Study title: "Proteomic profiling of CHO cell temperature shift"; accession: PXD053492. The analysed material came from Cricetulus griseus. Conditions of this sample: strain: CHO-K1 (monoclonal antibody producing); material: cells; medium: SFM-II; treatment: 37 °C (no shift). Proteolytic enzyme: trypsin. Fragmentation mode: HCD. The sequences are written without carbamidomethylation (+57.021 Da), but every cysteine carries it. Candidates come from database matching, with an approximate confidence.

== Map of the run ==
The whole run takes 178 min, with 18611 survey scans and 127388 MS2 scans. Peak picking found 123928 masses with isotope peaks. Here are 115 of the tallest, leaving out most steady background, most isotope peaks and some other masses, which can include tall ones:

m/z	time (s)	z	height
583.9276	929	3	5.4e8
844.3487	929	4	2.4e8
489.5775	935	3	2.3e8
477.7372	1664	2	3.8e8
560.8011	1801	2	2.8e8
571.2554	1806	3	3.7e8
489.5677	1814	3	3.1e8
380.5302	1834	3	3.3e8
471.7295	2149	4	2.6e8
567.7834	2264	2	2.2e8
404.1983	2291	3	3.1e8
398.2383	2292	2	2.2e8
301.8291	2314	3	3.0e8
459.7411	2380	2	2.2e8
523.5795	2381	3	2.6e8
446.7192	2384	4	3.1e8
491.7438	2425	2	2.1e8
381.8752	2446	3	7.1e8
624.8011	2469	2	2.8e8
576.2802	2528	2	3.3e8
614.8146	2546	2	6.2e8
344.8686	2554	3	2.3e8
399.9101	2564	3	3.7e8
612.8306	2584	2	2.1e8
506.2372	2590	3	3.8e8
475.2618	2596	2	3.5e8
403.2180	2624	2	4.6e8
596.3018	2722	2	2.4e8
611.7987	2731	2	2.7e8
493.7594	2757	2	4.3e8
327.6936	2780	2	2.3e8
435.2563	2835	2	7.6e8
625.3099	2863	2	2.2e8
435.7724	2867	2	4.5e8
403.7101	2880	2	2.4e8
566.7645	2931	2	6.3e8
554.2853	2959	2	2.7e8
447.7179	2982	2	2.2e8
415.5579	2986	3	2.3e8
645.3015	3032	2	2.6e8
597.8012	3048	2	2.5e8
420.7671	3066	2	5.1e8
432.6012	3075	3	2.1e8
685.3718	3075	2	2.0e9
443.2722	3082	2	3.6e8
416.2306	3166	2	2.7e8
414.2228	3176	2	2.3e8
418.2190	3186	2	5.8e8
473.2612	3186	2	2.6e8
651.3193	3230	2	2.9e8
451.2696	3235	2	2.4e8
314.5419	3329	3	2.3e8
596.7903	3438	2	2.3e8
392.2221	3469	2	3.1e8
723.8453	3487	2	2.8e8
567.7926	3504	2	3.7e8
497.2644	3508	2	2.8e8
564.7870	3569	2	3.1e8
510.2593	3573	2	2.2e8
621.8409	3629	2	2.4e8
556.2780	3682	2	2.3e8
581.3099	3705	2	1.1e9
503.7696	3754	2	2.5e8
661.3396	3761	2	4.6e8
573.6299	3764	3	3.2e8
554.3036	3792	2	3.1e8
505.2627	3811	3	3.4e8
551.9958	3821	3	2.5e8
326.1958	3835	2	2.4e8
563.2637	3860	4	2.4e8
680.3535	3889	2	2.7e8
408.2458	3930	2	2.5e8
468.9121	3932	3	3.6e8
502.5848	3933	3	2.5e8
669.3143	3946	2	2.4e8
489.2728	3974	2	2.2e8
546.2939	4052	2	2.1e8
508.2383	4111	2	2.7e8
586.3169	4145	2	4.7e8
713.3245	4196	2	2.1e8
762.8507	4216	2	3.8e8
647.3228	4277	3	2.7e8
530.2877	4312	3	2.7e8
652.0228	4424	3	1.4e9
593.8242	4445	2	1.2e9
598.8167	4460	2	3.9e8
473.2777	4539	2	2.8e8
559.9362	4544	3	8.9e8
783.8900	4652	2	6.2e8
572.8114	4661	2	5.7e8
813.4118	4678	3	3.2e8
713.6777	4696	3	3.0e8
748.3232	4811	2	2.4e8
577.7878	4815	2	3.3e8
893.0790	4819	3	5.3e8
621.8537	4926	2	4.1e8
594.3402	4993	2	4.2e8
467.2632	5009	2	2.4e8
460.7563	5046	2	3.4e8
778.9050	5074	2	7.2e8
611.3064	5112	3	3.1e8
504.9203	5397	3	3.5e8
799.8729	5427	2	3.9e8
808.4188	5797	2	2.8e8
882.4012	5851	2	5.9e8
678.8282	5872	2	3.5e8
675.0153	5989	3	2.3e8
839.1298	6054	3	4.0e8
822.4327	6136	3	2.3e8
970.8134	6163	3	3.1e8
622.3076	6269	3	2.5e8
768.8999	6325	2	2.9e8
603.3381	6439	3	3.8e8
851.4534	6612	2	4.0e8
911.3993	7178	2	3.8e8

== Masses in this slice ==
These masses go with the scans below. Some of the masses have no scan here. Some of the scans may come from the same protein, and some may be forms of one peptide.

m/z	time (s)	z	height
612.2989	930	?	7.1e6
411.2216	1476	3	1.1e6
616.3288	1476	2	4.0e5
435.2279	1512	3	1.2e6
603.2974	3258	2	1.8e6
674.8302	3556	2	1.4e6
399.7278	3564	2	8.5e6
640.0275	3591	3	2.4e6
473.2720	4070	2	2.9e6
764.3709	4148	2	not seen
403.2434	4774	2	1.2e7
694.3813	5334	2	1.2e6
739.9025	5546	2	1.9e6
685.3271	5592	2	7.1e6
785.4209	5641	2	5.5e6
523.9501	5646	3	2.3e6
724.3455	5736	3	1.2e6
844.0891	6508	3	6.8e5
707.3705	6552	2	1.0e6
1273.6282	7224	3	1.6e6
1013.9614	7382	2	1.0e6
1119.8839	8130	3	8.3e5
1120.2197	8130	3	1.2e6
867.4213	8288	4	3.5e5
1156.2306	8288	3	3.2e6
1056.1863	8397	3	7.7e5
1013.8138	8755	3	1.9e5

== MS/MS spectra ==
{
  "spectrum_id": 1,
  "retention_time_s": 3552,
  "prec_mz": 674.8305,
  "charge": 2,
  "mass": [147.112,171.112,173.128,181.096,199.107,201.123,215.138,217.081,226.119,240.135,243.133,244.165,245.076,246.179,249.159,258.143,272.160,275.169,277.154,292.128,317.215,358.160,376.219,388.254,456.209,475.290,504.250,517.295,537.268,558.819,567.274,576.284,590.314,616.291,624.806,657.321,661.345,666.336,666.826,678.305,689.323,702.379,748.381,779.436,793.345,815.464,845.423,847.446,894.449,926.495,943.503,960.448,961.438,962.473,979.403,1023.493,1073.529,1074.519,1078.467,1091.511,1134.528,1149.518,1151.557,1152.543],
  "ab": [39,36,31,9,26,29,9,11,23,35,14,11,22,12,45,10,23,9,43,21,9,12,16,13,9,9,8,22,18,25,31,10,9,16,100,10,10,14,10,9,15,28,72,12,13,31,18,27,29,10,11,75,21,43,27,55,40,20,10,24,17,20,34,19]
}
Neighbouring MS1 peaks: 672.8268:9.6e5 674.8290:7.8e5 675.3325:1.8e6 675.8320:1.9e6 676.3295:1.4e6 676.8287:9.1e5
Shortlist:
  GSLEDVSADVTQK, firm, 99%
Ions assigned: {"147.112": "y1", "240.135": "b3-H2O", "258.143": "b3", "275.169": "y2", "358.160": "int. LED", "376.219": "y3", "475.290": "y4", "590.314": "y5", "661.345": "y6", "748.381": "y7", "847.446": "y8", "962.473": "y9", "1091.511": "y10"}

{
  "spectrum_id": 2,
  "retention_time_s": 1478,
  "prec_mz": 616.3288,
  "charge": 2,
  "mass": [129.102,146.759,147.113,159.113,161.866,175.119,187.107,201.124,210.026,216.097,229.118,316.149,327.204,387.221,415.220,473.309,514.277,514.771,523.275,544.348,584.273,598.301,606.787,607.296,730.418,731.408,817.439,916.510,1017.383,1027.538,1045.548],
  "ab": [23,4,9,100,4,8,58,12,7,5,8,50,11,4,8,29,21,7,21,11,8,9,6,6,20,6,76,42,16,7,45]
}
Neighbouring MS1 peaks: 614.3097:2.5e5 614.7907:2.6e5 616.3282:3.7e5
Shortlist:
  SVEVSDAAPTKK, firm, 99%
Ions assigned: {"129.102": "y1-H2O", "147.113": "y1", "159.113": "a2", "187.107": "b2", "201.124": "int. VE-CO", "229.118": "int. VE", "316.149": "b3", "327.204": "int. PTK", "387.221": "a4", "415.220": "b4", "473.309": "y4", "514.277": "y10-H2O++", "514.771": "y10-NH3++", "523.275": "y10++", "544.348": "y5", "730.418": "y7", "817.439": "y8", "916.510": "y9", "1027.538": "y10-H2O", "1045.548": "y10"}

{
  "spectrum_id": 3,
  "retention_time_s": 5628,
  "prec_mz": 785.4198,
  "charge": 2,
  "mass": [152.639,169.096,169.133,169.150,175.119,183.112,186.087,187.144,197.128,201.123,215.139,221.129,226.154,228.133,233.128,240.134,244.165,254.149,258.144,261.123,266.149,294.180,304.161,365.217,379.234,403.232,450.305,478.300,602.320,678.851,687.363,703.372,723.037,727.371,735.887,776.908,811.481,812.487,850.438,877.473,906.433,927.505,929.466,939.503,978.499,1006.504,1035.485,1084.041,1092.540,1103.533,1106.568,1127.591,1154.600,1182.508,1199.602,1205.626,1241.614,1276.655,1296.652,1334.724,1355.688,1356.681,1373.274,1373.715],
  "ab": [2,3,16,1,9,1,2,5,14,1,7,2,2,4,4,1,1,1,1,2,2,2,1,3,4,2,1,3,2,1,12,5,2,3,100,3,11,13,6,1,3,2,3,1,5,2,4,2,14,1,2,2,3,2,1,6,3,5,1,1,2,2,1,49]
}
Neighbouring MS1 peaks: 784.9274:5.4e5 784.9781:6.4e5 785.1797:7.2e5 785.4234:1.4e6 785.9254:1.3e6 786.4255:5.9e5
Shortlist:
  VPPAINQFTQALDR, firm, 99%
Ions assigned: {"169.096": "int. PA", "169.133": "a2", "175.119": "y1", "197.128": "b2", "228.133": "int. IN", "266.149": "int. PPA", "294.180": "b3", "365.217": "b4", "379.234": "int. PPAI", "403.232": "y3", "450.305": "a5", "478.300": "b5", "602.320": "y5", "678.851": "y12-NH3++", "687.363": "y12++", "703.372": "y6", "727.371": "y13-NH3++", "735.887": "y13++", "776.908": "precursor-NH3++", "850.438": "y7", "978.499": "y8", "1092.540": "y9", "1205.626": "y10", "1276.655": "y11", "1356.681": "y12-NH3", "1373.715": "y12"}

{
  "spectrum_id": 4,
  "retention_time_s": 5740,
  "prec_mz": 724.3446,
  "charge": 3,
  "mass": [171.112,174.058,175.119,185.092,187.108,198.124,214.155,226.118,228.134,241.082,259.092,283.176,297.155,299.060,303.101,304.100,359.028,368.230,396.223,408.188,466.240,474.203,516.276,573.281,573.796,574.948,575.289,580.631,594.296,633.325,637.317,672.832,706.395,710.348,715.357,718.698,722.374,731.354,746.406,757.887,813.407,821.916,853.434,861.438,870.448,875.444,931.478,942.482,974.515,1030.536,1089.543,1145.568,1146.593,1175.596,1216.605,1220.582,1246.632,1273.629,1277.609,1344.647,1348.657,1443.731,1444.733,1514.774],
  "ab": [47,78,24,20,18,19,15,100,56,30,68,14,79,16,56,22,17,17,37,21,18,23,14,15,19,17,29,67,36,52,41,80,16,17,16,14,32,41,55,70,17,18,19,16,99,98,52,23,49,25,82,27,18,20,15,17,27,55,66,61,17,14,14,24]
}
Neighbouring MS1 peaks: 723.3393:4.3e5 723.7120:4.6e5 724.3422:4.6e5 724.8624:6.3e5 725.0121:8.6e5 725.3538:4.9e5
Shortlist:
  [Acetyl]-MEEPQAVAGADVSLHNFSAR, firm, 99%
Ions assigned: {"174.058": "b1", "175.119": "y1", "228.134": "int. VAG", "297.155": "int. PQA", "303.101": "b2", "396.223": "int. PQAV", "466.240": "y8++", "573.281": "y10++", "580.631": "y17+++", "594.296": "y5", "637.317": "y12++", "672.832": "y13++", "722.374": "y14++", "731.354": "y6", "757.887": "y15++", "813.407": "y16-NH3++", "821.916": "y16++", "861.438": "y17-H2O++", "870.448": "y17++", "931.478": "y8", "1030.536": "y9", "1145.568": "y10", "1216.605": "y11", "1273.629": "y12", "1344.647": "y13", "1443.731": "y14", "1444.733": "y14 isotope", "1514.774": "y15"}

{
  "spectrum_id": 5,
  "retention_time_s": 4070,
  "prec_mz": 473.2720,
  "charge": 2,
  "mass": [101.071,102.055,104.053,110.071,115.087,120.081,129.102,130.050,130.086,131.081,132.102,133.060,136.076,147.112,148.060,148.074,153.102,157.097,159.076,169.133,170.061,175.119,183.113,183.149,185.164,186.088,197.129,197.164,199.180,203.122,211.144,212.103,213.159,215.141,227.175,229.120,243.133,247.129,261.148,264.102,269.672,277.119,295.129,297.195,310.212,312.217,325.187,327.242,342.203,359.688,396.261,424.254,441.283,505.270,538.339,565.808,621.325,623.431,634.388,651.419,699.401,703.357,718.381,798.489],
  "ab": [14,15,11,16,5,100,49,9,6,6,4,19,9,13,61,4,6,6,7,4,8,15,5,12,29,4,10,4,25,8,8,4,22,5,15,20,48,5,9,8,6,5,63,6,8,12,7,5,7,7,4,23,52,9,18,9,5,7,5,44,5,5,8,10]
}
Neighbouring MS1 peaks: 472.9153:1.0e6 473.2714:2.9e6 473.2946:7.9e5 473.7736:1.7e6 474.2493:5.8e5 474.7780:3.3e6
Shortlist:
  KVVNPLFE, firm, 99%
Ions assigned: {"102.055": "E immonium", "120.081": "F immonium", "130.050": "y1-H2O", "148.060": "y1", "211.144": "b2-NH3", "212.103": "int. NP", "269.672": "b5++", "277.119": "y2-H2O", "295.129": "y2", "310.212": "b3-NH3", "325.187": "int. NPL", "327.242": "b3", "424.254": "b4-NH3", "441.283": "b4", "505.270": "y4", "538.339": "b5", "634.388": "b6-NH3", "651.419": "b6", "718.381": "y6", "798.489": "b7"}

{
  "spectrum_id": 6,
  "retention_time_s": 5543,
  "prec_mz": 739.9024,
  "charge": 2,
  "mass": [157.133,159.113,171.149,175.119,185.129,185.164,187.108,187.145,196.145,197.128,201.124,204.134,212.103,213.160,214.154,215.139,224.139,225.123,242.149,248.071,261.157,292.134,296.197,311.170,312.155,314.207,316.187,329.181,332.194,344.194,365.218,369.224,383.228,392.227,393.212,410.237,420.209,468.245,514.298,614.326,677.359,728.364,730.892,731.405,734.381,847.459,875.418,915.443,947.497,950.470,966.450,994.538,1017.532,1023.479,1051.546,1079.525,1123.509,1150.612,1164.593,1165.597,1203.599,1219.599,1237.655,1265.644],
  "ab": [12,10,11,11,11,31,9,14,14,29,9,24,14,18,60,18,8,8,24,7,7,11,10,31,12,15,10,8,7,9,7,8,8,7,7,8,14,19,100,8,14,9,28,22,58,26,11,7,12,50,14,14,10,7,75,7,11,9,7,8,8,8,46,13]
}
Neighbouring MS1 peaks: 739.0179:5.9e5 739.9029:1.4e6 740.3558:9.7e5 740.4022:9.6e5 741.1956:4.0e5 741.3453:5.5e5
Shortlist:
  QISVGFIGYPNVGK, firm, 99%
Ions assigned: {"187.108": "y2-NH3", "201.124": "int. IS", "204.134": "y2", "212.103": "int. PN", "214.154": "a2", "224.139": "b2-H2O", "225.123": "b2-NH3", "242.149": "b2", "261.157": "int. FI", "311.170": "b3-H2O", "312.155": "b3-NH3", "329.181": "b3", "410.237": "b4-H2O", "468.245": "b5-NH3", "514.298": "y5", "614.326": "b6-H2O", "677.359": "y6", "730.892": "precursor-H2O++", "734.381": "y7", "847.459": "y8", "947.497": "b9-H2O", "994.538": "y9", "1051.546": "y10", "1150.612": "y11", "1237.655": "y12"}

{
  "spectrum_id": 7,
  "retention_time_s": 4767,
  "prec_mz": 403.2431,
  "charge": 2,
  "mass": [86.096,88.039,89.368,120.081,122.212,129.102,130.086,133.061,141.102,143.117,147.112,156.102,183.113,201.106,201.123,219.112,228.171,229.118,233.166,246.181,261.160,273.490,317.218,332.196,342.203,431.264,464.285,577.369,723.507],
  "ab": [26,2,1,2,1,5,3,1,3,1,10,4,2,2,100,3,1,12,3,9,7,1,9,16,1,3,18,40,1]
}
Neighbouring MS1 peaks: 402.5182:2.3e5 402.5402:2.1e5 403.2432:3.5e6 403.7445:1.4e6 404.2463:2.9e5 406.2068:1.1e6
Shortlist:
  DIIFAVK, firm, 99%
Ions assigned: {"86.096": "L/I immonium", "88.039": "a1", "120.081": "F immonium", "129.102": "y1-H2O", "130.086": "y1-NH3", "147.112": "y1", "201.123": "a2", "219.112": "int. FA", "228.171": "y2-H2O", "229.118": "b2", "233.166": "int. IF-CO", "246.181": "y2", "261.160": "int. IF", "317.218": "y3", "332.196": "int. IFA", "342.203": "b3", "431.264": "int. IFAV", "464.285": "y4", "577.369": "y5"}

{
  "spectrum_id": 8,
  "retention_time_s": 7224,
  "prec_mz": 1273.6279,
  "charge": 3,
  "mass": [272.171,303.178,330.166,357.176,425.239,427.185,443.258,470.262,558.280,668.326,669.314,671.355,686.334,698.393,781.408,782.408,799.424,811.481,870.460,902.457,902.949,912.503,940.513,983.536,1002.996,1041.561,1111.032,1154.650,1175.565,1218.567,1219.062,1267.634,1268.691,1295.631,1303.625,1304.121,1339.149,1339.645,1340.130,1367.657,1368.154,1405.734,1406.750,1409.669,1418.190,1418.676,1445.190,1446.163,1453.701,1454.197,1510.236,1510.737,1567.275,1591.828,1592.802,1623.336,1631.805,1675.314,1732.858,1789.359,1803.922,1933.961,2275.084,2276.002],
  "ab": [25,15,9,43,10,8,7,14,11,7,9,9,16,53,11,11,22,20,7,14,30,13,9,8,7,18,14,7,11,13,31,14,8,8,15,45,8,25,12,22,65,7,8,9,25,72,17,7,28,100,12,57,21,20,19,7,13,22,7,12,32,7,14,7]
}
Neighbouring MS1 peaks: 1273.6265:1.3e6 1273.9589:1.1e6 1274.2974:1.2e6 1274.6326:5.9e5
Shortlist:
  LQDISELLATGAGLSESEAEPDGEHN[Deamidated]ITELPQAVAGR, tentative, 60%
Ions assigned: {"303.178": "y3", "330.166": "int. ISE", "357.176": "b3", "427.185": "int. EAEP", "470.262": "b4", "668.326": "b6-H2O", "669.314": "b6-NH3", "686.334": "b6", "698.393": "y7", "781.408": "b7-H2O", "782.408": "b7-NH3", "799.424": "b7", "811.481": "y8", "902.949": "y17++", "912.503": "b8", "940.513": "y9", "983.536": "b9", "1002.996": "y19++", "1041.561": "y10", "1111.032": "y21++", "1154.650": "y11", "1175.565": "y22++", "1219.062": "y23++", "1267.634": "precursor-H2O+++", "1304.121": "y25++", "1339.645": "y26++", "1368.154": "y27++", "1406.750": "y13", "1409.669": "y28-H2O++", "1418.676": "y28++", "1445.190": "y29-H2O++", "1454.197": "y29++", "1510.737": "y30++", "1567.275": "y31++", "1592.802": "y15", "1631.805": "y32++", "1675.314": "y33++", "1789.359": "y35++", "1933.961": "y18"}

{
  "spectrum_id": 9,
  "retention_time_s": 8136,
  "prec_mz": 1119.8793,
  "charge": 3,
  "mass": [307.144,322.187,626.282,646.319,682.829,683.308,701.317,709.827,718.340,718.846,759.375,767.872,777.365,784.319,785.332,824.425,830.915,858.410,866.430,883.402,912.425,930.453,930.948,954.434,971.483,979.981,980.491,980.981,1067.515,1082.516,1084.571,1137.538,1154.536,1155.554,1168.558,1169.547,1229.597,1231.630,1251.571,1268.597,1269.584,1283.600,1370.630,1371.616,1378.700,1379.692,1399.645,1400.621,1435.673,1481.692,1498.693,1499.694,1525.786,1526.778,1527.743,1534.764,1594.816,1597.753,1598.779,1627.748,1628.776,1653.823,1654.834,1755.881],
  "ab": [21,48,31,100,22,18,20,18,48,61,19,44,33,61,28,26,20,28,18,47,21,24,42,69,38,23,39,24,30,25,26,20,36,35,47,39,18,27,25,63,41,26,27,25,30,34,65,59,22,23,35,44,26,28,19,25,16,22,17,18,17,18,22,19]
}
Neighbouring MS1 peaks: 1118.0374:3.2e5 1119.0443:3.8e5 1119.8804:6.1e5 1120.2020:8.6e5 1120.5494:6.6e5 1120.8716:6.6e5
Shortlist:
  NHELSGLNQEELAVLLVQSDPFFMPEICK, good, 90%
Ions assigned: {"307.144": "y2", "626.282": "b11++", "646.319": "y5", "682.829": "b12++", "709.827": "b13-NH3++", "718.340": "b13++", "718.846": "b13++ isotope", "759.375": "b14-NH3++", "767.872": "b14++", "777.365": "y6", "824.425": "b15++", "1168.558": "y9", "1251.571": "b11", "1283.600": "y10", "1370.630": "y11", "1435.673": "b13", "1498.693": "y12", "1499.694": "y12 isotope", "1534.764": "b14", "1597.753": "y13"}
Likely co-fragmented peptide: KKMDLIDLEDETIDAEVMNSLAVTMDDFR [z=3] - y2 322.187, y7 883.402, y8 954.434, y11 1268.597, y12 1399.645, y14 1627.748

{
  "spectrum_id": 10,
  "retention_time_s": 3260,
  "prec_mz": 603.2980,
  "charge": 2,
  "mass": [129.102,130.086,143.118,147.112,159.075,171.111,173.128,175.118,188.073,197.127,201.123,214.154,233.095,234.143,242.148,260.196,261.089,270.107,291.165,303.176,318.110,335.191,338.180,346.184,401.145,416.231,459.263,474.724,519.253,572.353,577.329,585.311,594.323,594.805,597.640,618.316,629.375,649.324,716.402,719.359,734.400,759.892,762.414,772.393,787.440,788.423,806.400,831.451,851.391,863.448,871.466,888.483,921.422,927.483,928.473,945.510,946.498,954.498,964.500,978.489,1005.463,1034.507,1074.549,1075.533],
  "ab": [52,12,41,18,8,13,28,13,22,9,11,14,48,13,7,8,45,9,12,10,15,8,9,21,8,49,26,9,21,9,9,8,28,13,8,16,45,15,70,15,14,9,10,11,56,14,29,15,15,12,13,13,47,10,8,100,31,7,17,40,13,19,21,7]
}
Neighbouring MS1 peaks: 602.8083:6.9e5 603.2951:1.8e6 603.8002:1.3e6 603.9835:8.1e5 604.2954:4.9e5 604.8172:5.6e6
Shortlist:
  MEGTASGILGNR, firm, 99%
Ions assigned: {"175.118": "y1", "233.095": "a2", "261.089": "b2", "318.110": "b3", "346.184": "y3", "401.145": "b4-H2O", "459.263": "y4", "572.353": "y5", "629.375": "y6", "716.402": "y7", "787.440": "y8", "871.466": "y9-NH3", "888.483": "y9", "927.483": "y10-H2O", "928.473": "y10-NH3", "945.510": "y10", "1074.549": "y11"}
Likely co-fragmented peptide: GIIDSTVSEQR [z=2] - b2 171.111, y2 303.176, y4 519.253, y5 618.316, y7 806.400, y8 921.422, y9 1034.507

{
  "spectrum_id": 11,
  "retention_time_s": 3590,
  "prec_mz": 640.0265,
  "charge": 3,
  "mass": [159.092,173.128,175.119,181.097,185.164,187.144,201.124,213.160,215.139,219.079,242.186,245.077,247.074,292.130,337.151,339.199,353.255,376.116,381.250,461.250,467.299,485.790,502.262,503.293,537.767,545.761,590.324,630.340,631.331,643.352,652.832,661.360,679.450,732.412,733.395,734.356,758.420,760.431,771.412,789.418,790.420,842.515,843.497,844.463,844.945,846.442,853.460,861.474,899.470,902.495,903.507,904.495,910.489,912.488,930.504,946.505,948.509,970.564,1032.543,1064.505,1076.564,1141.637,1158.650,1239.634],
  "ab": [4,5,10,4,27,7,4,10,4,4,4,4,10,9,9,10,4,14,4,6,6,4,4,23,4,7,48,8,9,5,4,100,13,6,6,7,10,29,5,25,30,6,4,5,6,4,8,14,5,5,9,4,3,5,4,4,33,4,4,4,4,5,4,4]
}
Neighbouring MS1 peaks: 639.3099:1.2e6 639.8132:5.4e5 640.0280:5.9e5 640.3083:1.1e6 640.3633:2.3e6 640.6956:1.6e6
Shortlist:
  VIKPLQYQSTVASGTVAR, firm, 99%
Ions assigned: {"173.128": "int. TV-CO", "175.119": "y1", "185.164": "a2", "201.124": "int. TV", "213.160": "b2", "242.186": "int. IK", "292.130": "int. QY", "339.199": "int. PLQ", "467.299": "int. KPLQ", "485.790": "b8++", "502.262": "int. PLQY", "503.293": "y5", "590.324": "y6", "643.352": "y7-H2O", "661.360": "y7", "679.450": "b6", "760.431": "y8", "789.418": "y15++", "842.515": "b7", "844.945": "y16-NH3++", "853.460": "y16++", "861.474": "y9", "930.504": "y10-H2O", "948.509": "y10", "970.564": "b8", "1076.564": "y11", "1158.650": "b10", "1239.634": "y12"}

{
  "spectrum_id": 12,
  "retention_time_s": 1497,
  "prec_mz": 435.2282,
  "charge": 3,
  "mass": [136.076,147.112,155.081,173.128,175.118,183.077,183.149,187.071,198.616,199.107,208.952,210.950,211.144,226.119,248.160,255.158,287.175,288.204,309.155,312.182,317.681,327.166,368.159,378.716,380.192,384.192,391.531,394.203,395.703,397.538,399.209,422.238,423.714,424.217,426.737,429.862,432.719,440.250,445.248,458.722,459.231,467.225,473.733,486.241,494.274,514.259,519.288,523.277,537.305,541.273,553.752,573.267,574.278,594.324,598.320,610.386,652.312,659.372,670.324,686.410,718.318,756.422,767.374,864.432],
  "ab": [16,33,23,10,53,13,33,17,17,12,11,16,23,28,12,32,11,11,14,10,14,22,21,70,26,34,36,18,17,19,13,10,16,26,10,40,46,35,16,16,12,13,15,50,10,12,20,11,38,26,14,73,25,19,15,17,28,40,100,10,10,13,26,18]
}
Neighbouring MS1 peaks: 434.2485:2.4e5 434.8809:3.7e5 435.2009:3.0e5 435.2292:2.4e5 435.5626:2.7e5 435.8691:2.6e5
Shortlist:
  LPQTPPPSSSHR, firm, 99%
Ions assigned: {"175.118": "y1", "183.149": "a2", "199.107": "int. TP", "211.144": "b2", "226.119": "int. PQ", "309.155": "int. PQT-H2O", "312.182": "y2", "327.166": "int. PQT", "384.192": "y7++", "399.209": "y3", "422.238": "b4-H2O", "423.714": "y8-H2O++", "424.217": "int. PQTP", "432.719": "y8++", "440.250": "b4", "486.241": "y4", "519.288": "b5-H2O", "537.305": "b5", "573.267": "y5", "652.312": "y6-H2O", "670.324": "y6", "767.374": "y7", "864.432": "y8"}

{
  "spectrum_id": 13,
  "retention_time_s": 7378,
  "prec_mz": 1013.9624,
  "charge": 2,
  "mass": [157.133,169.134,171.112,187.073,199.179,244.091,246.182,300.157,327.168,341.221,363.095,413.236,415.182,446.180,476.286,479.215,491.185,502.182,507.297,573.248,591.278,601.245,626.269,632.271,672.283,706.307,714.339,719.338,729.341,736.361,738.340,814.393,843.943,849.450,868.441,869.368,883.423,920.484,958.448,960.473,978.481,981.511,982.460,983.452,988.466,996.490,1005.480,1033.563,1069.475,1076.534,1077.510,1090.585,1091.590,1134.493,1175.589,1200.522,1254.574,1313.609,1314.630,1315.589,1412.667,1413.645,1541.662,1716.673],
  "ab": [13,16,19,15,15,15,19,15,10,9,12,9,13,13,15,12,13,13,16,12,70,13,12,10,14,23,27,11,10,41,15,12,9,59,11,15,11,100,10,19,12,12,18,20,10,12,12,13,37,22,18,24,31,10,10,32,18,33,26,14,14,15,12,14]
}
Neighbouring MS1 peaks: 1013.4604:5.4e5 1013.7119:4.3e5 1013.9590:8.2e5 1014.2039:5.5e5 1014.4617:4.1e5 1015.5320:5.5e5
Shortlist:
  IGEDAEVLMSLYDPMESK, good, 90%
Ions assigned: {"171.112": "b2", "300.157": "b3", "413.236": "int. AEVL", "415.182": "b4", "479.215": "int. SLYD", "591.278": "y5", "706.307": "y6", "714.339": "b7", "869.368": "y7", "958.448": "b9", "982.460": "y8", "1069.475": "y9", "1200.522": "y10", "1313.609": "y11", "1412.667": "y12"}
Likely co-fragmented peptide: GILGYTEDQVVSCDFNSDSHSSTFDAGAGIALNDNFVK [z=4] - y2 246.182, y6 736.361, y8 920.484, y9 1033.563, y10 1090.585, b11 1175.589

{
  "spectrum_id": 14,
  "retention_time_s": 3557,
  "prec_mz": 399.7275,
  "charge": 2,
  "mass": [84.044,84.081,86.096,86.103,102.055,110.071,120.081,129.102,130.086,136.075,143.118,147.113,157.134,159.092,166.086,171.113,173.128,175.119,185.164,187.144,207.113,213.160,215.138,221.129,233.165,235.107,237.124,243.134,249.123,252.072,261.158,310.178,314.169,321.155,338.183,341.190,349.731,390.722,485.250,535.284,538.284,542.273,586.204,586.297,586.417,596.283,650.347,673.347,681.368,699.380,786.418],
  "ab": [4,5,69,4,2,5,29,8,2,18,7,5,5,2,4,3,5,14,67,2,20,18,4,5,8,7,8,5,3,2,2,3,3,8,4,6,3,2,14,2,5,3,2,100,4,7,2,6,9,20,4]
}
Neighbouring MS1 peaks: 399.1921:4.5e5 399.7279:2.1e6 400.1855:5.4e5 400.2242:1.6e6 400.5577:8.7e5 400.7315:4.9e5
Shortlist: none found

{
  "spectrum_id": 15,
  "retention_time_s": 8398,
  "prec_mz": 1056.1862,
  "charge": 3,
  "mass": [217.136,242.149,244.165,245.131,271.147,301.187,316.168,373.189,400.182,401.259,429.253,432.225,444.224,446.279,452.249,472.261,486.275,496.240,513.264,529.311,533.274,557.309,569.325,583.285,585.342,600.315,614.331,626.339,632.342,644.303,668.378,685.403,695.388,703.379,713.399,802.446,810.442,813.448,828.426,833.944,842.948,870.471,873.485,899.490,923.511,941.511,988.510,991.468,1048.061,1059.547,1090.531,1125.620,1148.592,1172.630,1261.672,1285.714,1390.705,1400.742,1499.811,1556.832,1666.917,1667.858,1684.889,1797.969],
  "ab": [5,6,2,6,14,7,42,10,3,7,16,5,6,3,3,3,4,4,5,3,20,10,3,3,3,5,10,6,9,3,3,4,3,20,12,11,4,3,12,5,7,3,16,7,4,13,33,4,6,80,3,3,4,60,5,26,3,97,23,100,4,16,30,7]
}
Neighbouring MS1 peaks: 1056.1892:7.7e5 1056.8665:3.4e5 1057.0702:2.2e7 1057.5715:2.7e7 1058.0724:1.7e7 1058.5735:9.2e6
Shortlist:
  [Acetyl]-ATIEEIAHQIIEQQMGEIVTEQQTEQK, tentative, 60%
Ions assigned: {"496.240": "y8++", "991.468": "y8", "1090.531": "y9", "1148.592": "b10", "1261.672": "b11", "1390.705": "b12"}

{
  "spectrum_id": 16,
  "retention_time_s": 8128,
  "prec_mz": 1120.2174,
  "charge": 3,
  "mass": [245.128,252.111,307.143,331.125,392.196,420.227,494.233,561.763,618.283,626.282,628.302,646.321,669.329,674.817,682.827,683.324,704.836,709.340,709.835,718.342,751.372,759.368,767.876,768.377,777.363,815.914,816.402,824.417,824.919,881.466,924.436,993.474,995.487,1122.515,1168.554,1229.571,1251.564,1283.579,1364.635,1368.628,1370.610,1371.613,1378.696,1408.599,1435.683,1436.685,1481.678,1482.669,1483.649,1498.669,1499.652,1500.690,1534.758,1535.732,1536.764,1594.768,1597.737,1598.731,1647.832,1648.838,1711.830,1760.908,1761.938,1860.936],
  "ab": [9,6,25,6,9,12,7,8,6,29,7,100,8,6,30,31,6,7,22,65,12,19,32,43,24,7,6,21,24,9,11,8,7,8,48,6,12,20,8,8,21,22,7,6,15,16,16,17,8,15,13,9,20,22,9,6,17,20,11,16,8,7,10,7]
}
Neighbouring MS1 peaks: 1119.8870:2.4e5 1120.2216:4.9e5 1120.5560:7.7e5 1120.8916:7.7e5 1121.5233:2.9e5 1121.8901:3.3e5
Shortlist:
  NHELSGLNQEELAVLLVQSDPFFMPEICK at M+1, good, 85%
Ions assigned: {"245.128": "int. PF", "252.111": "b2", "307.143": "y2", "331.125": "int. QSD", "392.196": "int. PFF", "420.227": "y3", "494.233": "b4", "561.763": "b10++", "626.282": "b11++", "646.321": "y5", "682.827": "b12++", "683.324": "b12++ isotope", "709.340": "b13-H2O++", "709.835": "b13-NH3++", "718.342": "b13++", "751.372": "b7", "759.368": "b14-NH3++", "767.876": "b14++", "768.377": "b14++ isotope", "777.363": "y6", "815.914": "b15-NH3++", "824.417": "b15++", "824.919": "b15++ isotope", "924.436": "y7", "993.474": "b9", "1122.515": "b10", "1168.554": "y9", "1251.564": "b11", "1283.579": "y10", "1364.635": "b12", "1370.610": "y11", "1371.613": "y11 isotope", "1435.683": "b13", "1436.685": "b13 isotope", "1498.669": "y12", "1534.758": "b14", "1597.737": "y13", "1598.731": "y13 isotope", "1647.832": "b15", "1648.838": "b15 isotope", "1760.908": "b16"}

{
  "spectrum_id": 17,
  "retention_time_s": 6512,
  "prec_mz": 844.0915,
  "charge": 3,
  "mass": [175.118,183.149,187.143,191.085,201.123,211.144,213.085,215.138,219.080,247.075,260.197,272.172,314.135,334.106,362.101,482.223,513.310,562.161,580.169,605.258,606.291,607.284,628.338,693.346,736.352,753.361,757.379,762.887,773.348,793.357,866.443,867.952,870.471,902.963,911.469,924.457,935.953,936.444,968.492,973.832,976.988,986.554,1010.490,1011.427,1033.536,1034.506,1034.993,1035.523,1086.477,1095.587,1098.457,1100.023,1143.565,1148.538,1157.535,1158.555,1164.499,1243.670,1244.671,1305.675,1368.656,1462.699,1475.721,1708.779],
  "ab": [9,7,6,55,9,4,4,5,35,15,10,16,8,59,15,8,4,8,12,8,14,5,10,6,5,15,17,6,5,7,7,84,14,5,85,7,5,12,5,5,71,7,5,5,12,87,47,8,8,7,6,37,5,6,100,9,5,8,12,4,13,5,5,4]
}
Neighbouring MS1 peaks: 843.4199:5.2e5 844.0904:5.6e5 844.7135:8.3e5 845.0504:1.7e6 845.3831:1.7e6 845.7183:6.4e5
Shortlist:
  SIPDTPAPTYQDPLYLEDQIPR at M+1, good, 90%
Ions assigned: {"175.118": "y1", "201.123": "b2", "272.172": "y2", "513.310": "y4", "628.338": "y5", "757.379": "y6", "870.471": "y7", "924.457": "y15++", "1033.536": "y8", "1243.670": "y10", "1244.671": "y10 isotope"}

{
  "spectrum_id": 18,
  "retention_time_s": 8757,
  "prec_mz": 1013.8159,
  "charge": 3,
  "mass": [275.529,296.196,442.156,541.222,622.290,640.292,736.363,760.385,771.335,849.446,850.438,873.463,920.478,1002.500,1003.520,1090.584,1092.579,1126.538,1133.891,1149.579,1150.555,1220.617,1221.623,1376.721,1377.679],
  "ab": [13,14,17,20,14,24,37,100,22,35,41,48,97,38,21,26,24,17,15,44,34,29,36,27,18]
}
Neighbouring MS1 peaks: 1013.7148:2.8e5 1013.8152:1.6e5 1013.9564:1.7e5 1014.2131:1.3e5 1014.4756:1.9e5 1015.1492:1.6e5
Shortlist:
  DDNPVVMLENELMYGVAFELPTEAQSK, good, 90%
Ions assigned: {"296.196": "int. PVV", "442.156": "b4", "541.222": "b5", "622.290": "b6-H2O", "640.292": "b6", "760.385": "y7", "771.335": "b7", "873.463": "y8", "1002.500": "y9", "1126.538": "y20-NH3++", "1149.579": "y10", "1220.617": "y11", "1221.623": "y11 isotope", "1376.721": "y13"}
Likely co-fragmented peptide: GILGYTEDQVVSCDFNSDSHSSTFDAGAGIALNDNFVK [z=4] - y6 736.363, y7 849.446, y8 920.478, y10 1090.584

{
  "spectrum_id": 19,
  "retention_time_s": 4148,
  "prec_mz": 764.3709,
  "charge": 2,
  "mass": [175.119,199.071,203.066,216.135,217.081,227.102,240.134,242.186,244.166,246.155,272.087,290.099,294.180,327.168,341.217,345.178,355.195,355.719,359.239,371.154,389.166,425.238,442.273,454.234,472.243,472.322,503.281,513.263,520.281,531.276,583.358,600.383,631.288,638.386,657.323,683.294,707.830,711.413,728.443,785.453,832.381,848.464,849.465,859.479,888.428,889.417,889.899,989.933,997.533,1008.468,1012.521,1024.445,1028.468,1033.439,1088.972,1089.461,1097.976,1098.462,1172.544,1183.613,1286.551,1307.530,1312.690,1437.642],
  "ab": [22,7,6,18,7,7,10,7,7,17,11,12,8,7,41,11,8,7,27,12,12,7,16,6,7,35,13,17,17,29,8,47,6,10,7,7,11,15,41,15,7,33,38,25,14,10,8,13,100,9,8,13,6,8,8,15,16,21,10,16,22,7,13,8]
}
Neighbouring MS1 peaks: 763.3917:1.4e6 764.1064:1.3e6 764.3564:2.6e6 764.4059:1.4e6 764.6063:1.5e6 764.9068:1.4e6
Shortlist:
  IKEEMETFPEKF, good, 90%
Ions assigned: {"242.186": "b2", "294.180": "y2", "520.281": "y4", "707.830": "y11++", "1008.468": "b8", "1028.468": "y8", "1286.551": "y10"}
Likely co-fragmented peptide: SDSVIEKEPEADHPQDSNSEMQQILAR [z=4] - y1 175.119, b2 203.066, y2 246.155, b3 290.099, y3 359.239, b4 389.166, y4 472.322, y5 600.383, b6 631.288, y6 728.443, y7 859.479, b8 888.428, b13 1437.642

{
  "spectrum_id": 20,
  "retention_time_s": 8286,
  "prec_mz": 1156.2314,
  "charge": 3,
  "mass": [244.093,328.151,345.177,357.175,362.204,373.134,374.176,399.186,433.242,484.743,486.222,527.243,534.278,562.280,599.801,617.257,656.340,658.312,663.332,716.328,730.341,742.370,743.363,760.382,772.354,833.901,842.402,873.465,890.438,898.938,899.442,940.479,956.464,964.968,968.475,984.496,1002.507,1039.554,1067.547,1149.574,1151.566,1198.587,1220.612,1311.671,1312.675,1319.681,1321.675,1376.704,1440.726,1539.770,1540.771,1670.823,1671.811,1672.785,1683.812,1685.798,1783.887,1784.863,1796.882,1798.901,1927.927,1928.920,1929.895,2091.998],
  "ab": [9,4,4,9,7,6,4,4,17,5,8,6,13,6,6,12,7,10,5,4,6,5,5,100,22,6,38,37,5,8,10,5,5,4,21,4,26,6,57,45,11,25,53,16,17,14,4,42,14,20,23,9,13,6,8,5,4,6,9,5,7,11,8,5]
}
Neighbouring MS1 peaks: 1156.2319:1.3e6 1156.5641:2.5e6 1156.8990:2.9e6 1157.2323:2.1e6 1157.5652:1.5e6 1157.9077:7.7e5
Relative to scan 18, this peptide measures about 427.25 Da heavier. Shared peaks include scan 18's y7, y8, y9, y10, y11 and y13. Shifted by that mass: that scan's b5 to 968.475 (b9 here), b6 to 1067.547 (b10 here), b7 to 1198.587 (b11 here).
Shortlist:
  SAIRDDNPVVMLENELMYGVAFELPTEAQSK, firm, 99%
Ions assigned: {"244.093": "int. EN", "328.151": "int. PTE", "345.177": "y3-NH3", "357.175": "int. LEN", "362.204": "y3", "373.134": "int. ENE", "374.176": "int. MLE", "399.186": "int. PTEA", "433.242": "y4", "484.743": "b9++", "486.222": "int. LENE", "527.243": "int. PTEAQ", "534.278": "b10++", "562.280": "y5", "599.801": "b11++", "656.340": "b12++", "658.312": "b6", "663.332": "y6", "742.370": "y7-H2O", "743.363": "y7-NH3", "760.382": "y7", "772.354": "b7", "833.901": "b15-NH3++", "842.402": "b15++", "873.465": "y8", "890.438": "b16-NH3++", "898.938": "b16++", "899.442": "b16++ isotope", "940.479": "a9", "968.475": "b9", "984.496": "y9-H2O", "1002.507": "y9", "1039.554": "a10", "1067.547": "b10", "1149.574": "y10", "1198.587": "b11", "1220.612": "y11", "1311.671": "b12", "1312.675": "b12 isotope", "1319.681": "y12", "1376.704": "y13", "1440.726": "b13", "1539.770": "y14", "1540.771": "y14 isotope", "1670.823": "y15", "1683.812": "b15", "1783.887": "y16", "1796.882": "b16", "1927.927": "b17", "1928.920": "b17 isotope"}

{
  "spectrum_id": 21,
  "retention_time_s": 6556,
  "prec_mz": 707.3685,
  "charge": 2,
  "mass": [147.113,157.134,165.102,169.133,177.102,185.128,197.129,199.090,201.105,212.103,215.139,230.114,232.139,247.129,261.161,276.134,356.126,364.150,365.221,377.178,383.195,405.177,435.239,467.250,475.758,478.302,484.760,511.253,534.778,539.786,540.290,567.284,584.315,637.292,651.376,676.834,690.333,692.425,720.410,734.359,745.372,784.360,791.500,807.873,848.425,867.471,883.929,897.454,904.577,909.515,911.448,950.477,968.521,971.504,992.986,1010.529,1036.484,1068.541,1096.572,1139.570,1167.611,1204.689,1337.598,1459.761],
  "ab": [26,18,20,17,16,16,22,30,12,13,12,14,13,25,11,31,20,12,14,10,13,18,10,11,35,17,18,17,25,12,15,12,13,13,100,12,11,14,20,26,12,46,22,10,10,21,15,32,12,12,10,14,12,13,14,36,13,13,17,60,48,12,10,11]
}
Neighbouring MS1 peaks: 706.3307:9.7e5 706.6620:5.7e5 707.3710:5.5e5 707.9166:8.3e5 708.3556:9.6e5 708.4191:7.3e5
Against scan 3, this peptide measures about 156.10 Da lighter. Shared peaks include scan 3's b2, b4 and b5. Moved by the same mass: scan 3's y3 to 247.129 (y2 here).
Shortlist:
  VPPAINQFTQALD, firm, 99%
Ions assigned: {"169.133": "a2", "197.129": "b2", "247.129": "y2", "365.221": "b4", "478.302": "b5", "720.410": "b7", "867.471": "b8", "968.521": "b9", "1096.572": "b10", "1167.611": "b11"}

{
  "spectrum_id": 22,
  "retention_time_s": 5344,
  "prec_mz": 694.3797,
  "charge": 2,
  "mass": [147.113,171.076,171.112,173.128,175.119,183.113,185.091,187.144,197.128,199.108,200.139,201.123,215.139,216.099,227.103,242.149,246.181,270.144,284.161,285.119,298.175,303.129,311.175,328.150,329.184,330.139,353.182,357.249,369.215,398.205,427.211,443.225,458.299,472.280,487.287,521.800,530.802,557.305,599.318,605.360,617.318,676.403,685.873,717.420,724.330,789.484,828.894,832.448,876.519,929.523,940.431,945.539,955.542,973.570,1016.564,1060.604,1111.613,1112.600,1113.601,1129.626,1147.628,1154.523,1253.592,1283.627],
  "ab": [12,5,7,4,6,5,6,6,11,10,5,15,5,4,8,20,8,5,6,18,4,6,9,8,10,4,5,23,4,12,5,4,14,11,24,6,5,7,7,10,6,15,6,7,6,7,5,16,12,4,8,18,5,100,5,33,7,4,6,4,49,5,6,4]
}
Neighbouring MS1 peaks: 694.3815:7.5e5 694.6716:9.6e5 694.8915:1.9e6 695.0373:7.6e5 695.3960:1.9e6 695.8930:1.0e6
Shortlist:
  SAGNLLDLQITSR, good, 90%
Ions assigned: {"175.119": "y1", "216.099": "b3", "330.139": "b4", "443.225": "b5", "685.873": "precursor-NH3++", "717.420": "y6", "832.448": "y7", "945.539": "y8"}
Likely co-fragmented peptide: GALSSPSLAFTPIK [z=2] - y1 147.113, b3 242.149, b4 329.184, y3 357.249, y4 458.299, y6 676.403, y7 789.484, y8 876.519, y9 973.570, y10 1060.604, y11 1147.628

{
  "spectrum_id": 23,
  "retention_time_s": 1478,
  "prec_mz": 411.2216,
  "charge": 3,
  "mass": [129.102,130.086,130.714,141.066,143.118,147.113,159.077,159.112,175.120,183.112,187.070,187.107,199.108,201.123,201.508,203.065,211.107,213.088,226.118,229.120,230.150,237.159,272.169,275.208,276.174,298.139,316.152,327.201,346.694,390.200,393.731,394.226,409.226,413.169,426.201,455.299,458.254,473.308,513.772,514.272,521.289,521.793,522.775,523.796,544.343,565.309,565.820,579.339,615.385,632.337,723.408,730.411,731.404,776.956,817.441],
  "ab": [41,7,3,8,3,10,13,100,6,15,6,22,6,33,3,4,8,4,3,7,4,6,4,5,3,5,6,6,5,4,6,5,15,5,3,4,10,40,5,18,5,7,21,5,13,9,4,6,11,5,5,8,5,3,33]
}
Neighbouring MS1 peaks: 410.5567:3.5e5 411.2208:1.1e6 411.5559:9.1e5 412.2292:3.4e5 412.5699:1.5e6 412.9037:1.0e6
Same neutral mass as scan 2, at another charge and at about the same time. The peaks in common include scan 2's b2, b3, y1, y4, y5, y7 and y8.
Shortlist:
  SVEVSDAAPTKK, firm, 99%
Ions assigned: {"129.102": "y1-H2O", "130.086": "y1-NH3", "147.113": "y1", "159.077": "int. DA-CO", "159.112": "a2", "187.070": "int. DA", "187.107": "b2", "199.108": "int. PT", "201.123": "int. VE-CO", "203.065": "int. SD", "211.107": "int. VE-H2O", "229.120": "int. VE", "230.150": "int. TK", "237.159": "y4++", "275.208": "y2", "298.139": "b3-H2O", "316.152": "b3", "327.201": "int. PTK", "409.226": "y8++", "455.299": "y4-H2O", "473.308": "y4", "514.272": "y10-H2O++", "544.343": "y5", "615.385": "y6", "730.411": "y7", "817.441": "y8"}

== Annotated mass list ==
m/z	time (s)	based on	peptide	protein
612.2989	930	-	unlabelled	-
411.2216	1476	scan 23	SVEVSDAAPTKK	Gnl2
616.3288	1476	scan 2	SVEVSDAAPTKK	Gnl2
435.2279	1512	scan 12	LPQTPPPSSSHR	Zc3hav1
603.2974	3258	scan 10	MEGTASGILGNR	Zc3hav1
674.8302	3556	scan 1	GSLEDVSADVTQK	Zc3hav1
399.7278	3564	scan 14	unlabelled	-
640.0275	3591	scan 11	VIKPLQYQSTVASGTVAR	Gnl2
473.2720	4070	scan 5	KVVNPLFE	Rpl7a
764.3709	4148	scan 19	IKEEMETFPEKF	Psmg4
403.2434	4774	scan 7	DIIFAVK	Pdhb
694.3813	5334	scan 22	SAGNLLDLQITSR	Zc3hav1
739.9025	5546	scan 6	QISVGFIGYPNVGK	Gnl2
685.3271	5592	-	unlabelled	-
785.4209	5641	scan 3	VPPAINQFTQALDR	Rpl7a
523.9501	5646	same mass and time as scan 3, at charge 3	VPPAINQFTQALDR	Rpl7a
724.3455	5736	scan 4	[Acetyl]-MEEPQAVAGADVSLHNFSAR	Psmg4
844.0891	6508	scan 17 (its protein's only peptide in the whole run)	SIPDTPAPTYQDPLYLEDQIPR at M+1	Reep4 (rests on one peptide)
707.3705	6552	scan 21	VPPAINQFTQALD	Rpl7a
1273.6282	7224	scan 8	LQDISELLATGAGLSESEAEPDGEHN[Deamidated]ITELPQAVAGR (uncertain)	Peter pan homolog (A0A8C2M7D9), if the peptide is right
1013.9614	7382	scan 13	IGEDAEVLMSLYDPMESK	Dedicator of cytokinesis protein 1 isoform X3 (A0A9J7FS16)
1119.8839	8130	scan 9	NHELSGLNQEELAVLLVQSDPFFMPEICK	Zc3hav1
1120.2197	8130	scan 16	NHELSGLNQEELAVLLVQSDPFFMPEICK at M+1	Zc3hav1
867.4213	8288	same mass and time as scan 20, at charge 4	SAIRDDNPVVMLENELMYGVAFELPTEAQSK	Pdhb
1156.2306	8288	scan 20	SAIRDDNPVVMLENELMYGVAFELPTEAQSK	Pdhb
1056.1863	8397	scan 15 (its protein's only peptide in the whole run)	[Acetyl]-ATIEEIAHQIIEQQMGEIVTEQQTEQK (uncertain)	Nr2c1, if the peptide is right (rests on one peptide)
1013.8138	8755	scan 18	DDNPVVMLENELMYGVAFELPTEAQSK	Pdhb

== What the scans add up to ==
- Scans 1, 9, 10, 12, 16 and 22: 5 peptides of Zinc finger CCCH type, antiviral 1 (Zc3hav1, G3HH79). These scans cover residues 123-151, 280-292, 396-407, 424-436 and 531-542 of its 989 residues.
- Scans 2, 6, 11 and 23: 3 peptides of Nucleolar GTP-binding protein 2 (Gnl2, G3HE17). These scans cover residues 56-73, 310-323 and 645-656 of its 730 residues.
- Scans 3, 5 and 21: 3 peptides of 60S ribosomal protein L7a (Rpl7a, A0A8C2M728). These scans cover residues 26-33 and 76-89 of its 266 residues.
- Scans 4 and 19: 2 peptides of Proteasome (prosome, macropain) assembly chaperone 4 (Psmg4, G3GZ09). These scans cover residues 1-20 and 112-123 of its 123 residues.
- Scans 7, 18 and 20: 3 peptides of Pyruvate dehydrogenase E1 component subunit beta (Pdhb, A0A8C2M8Y5). These scans cover residues 189-219 and 348-354 of its 359 residues.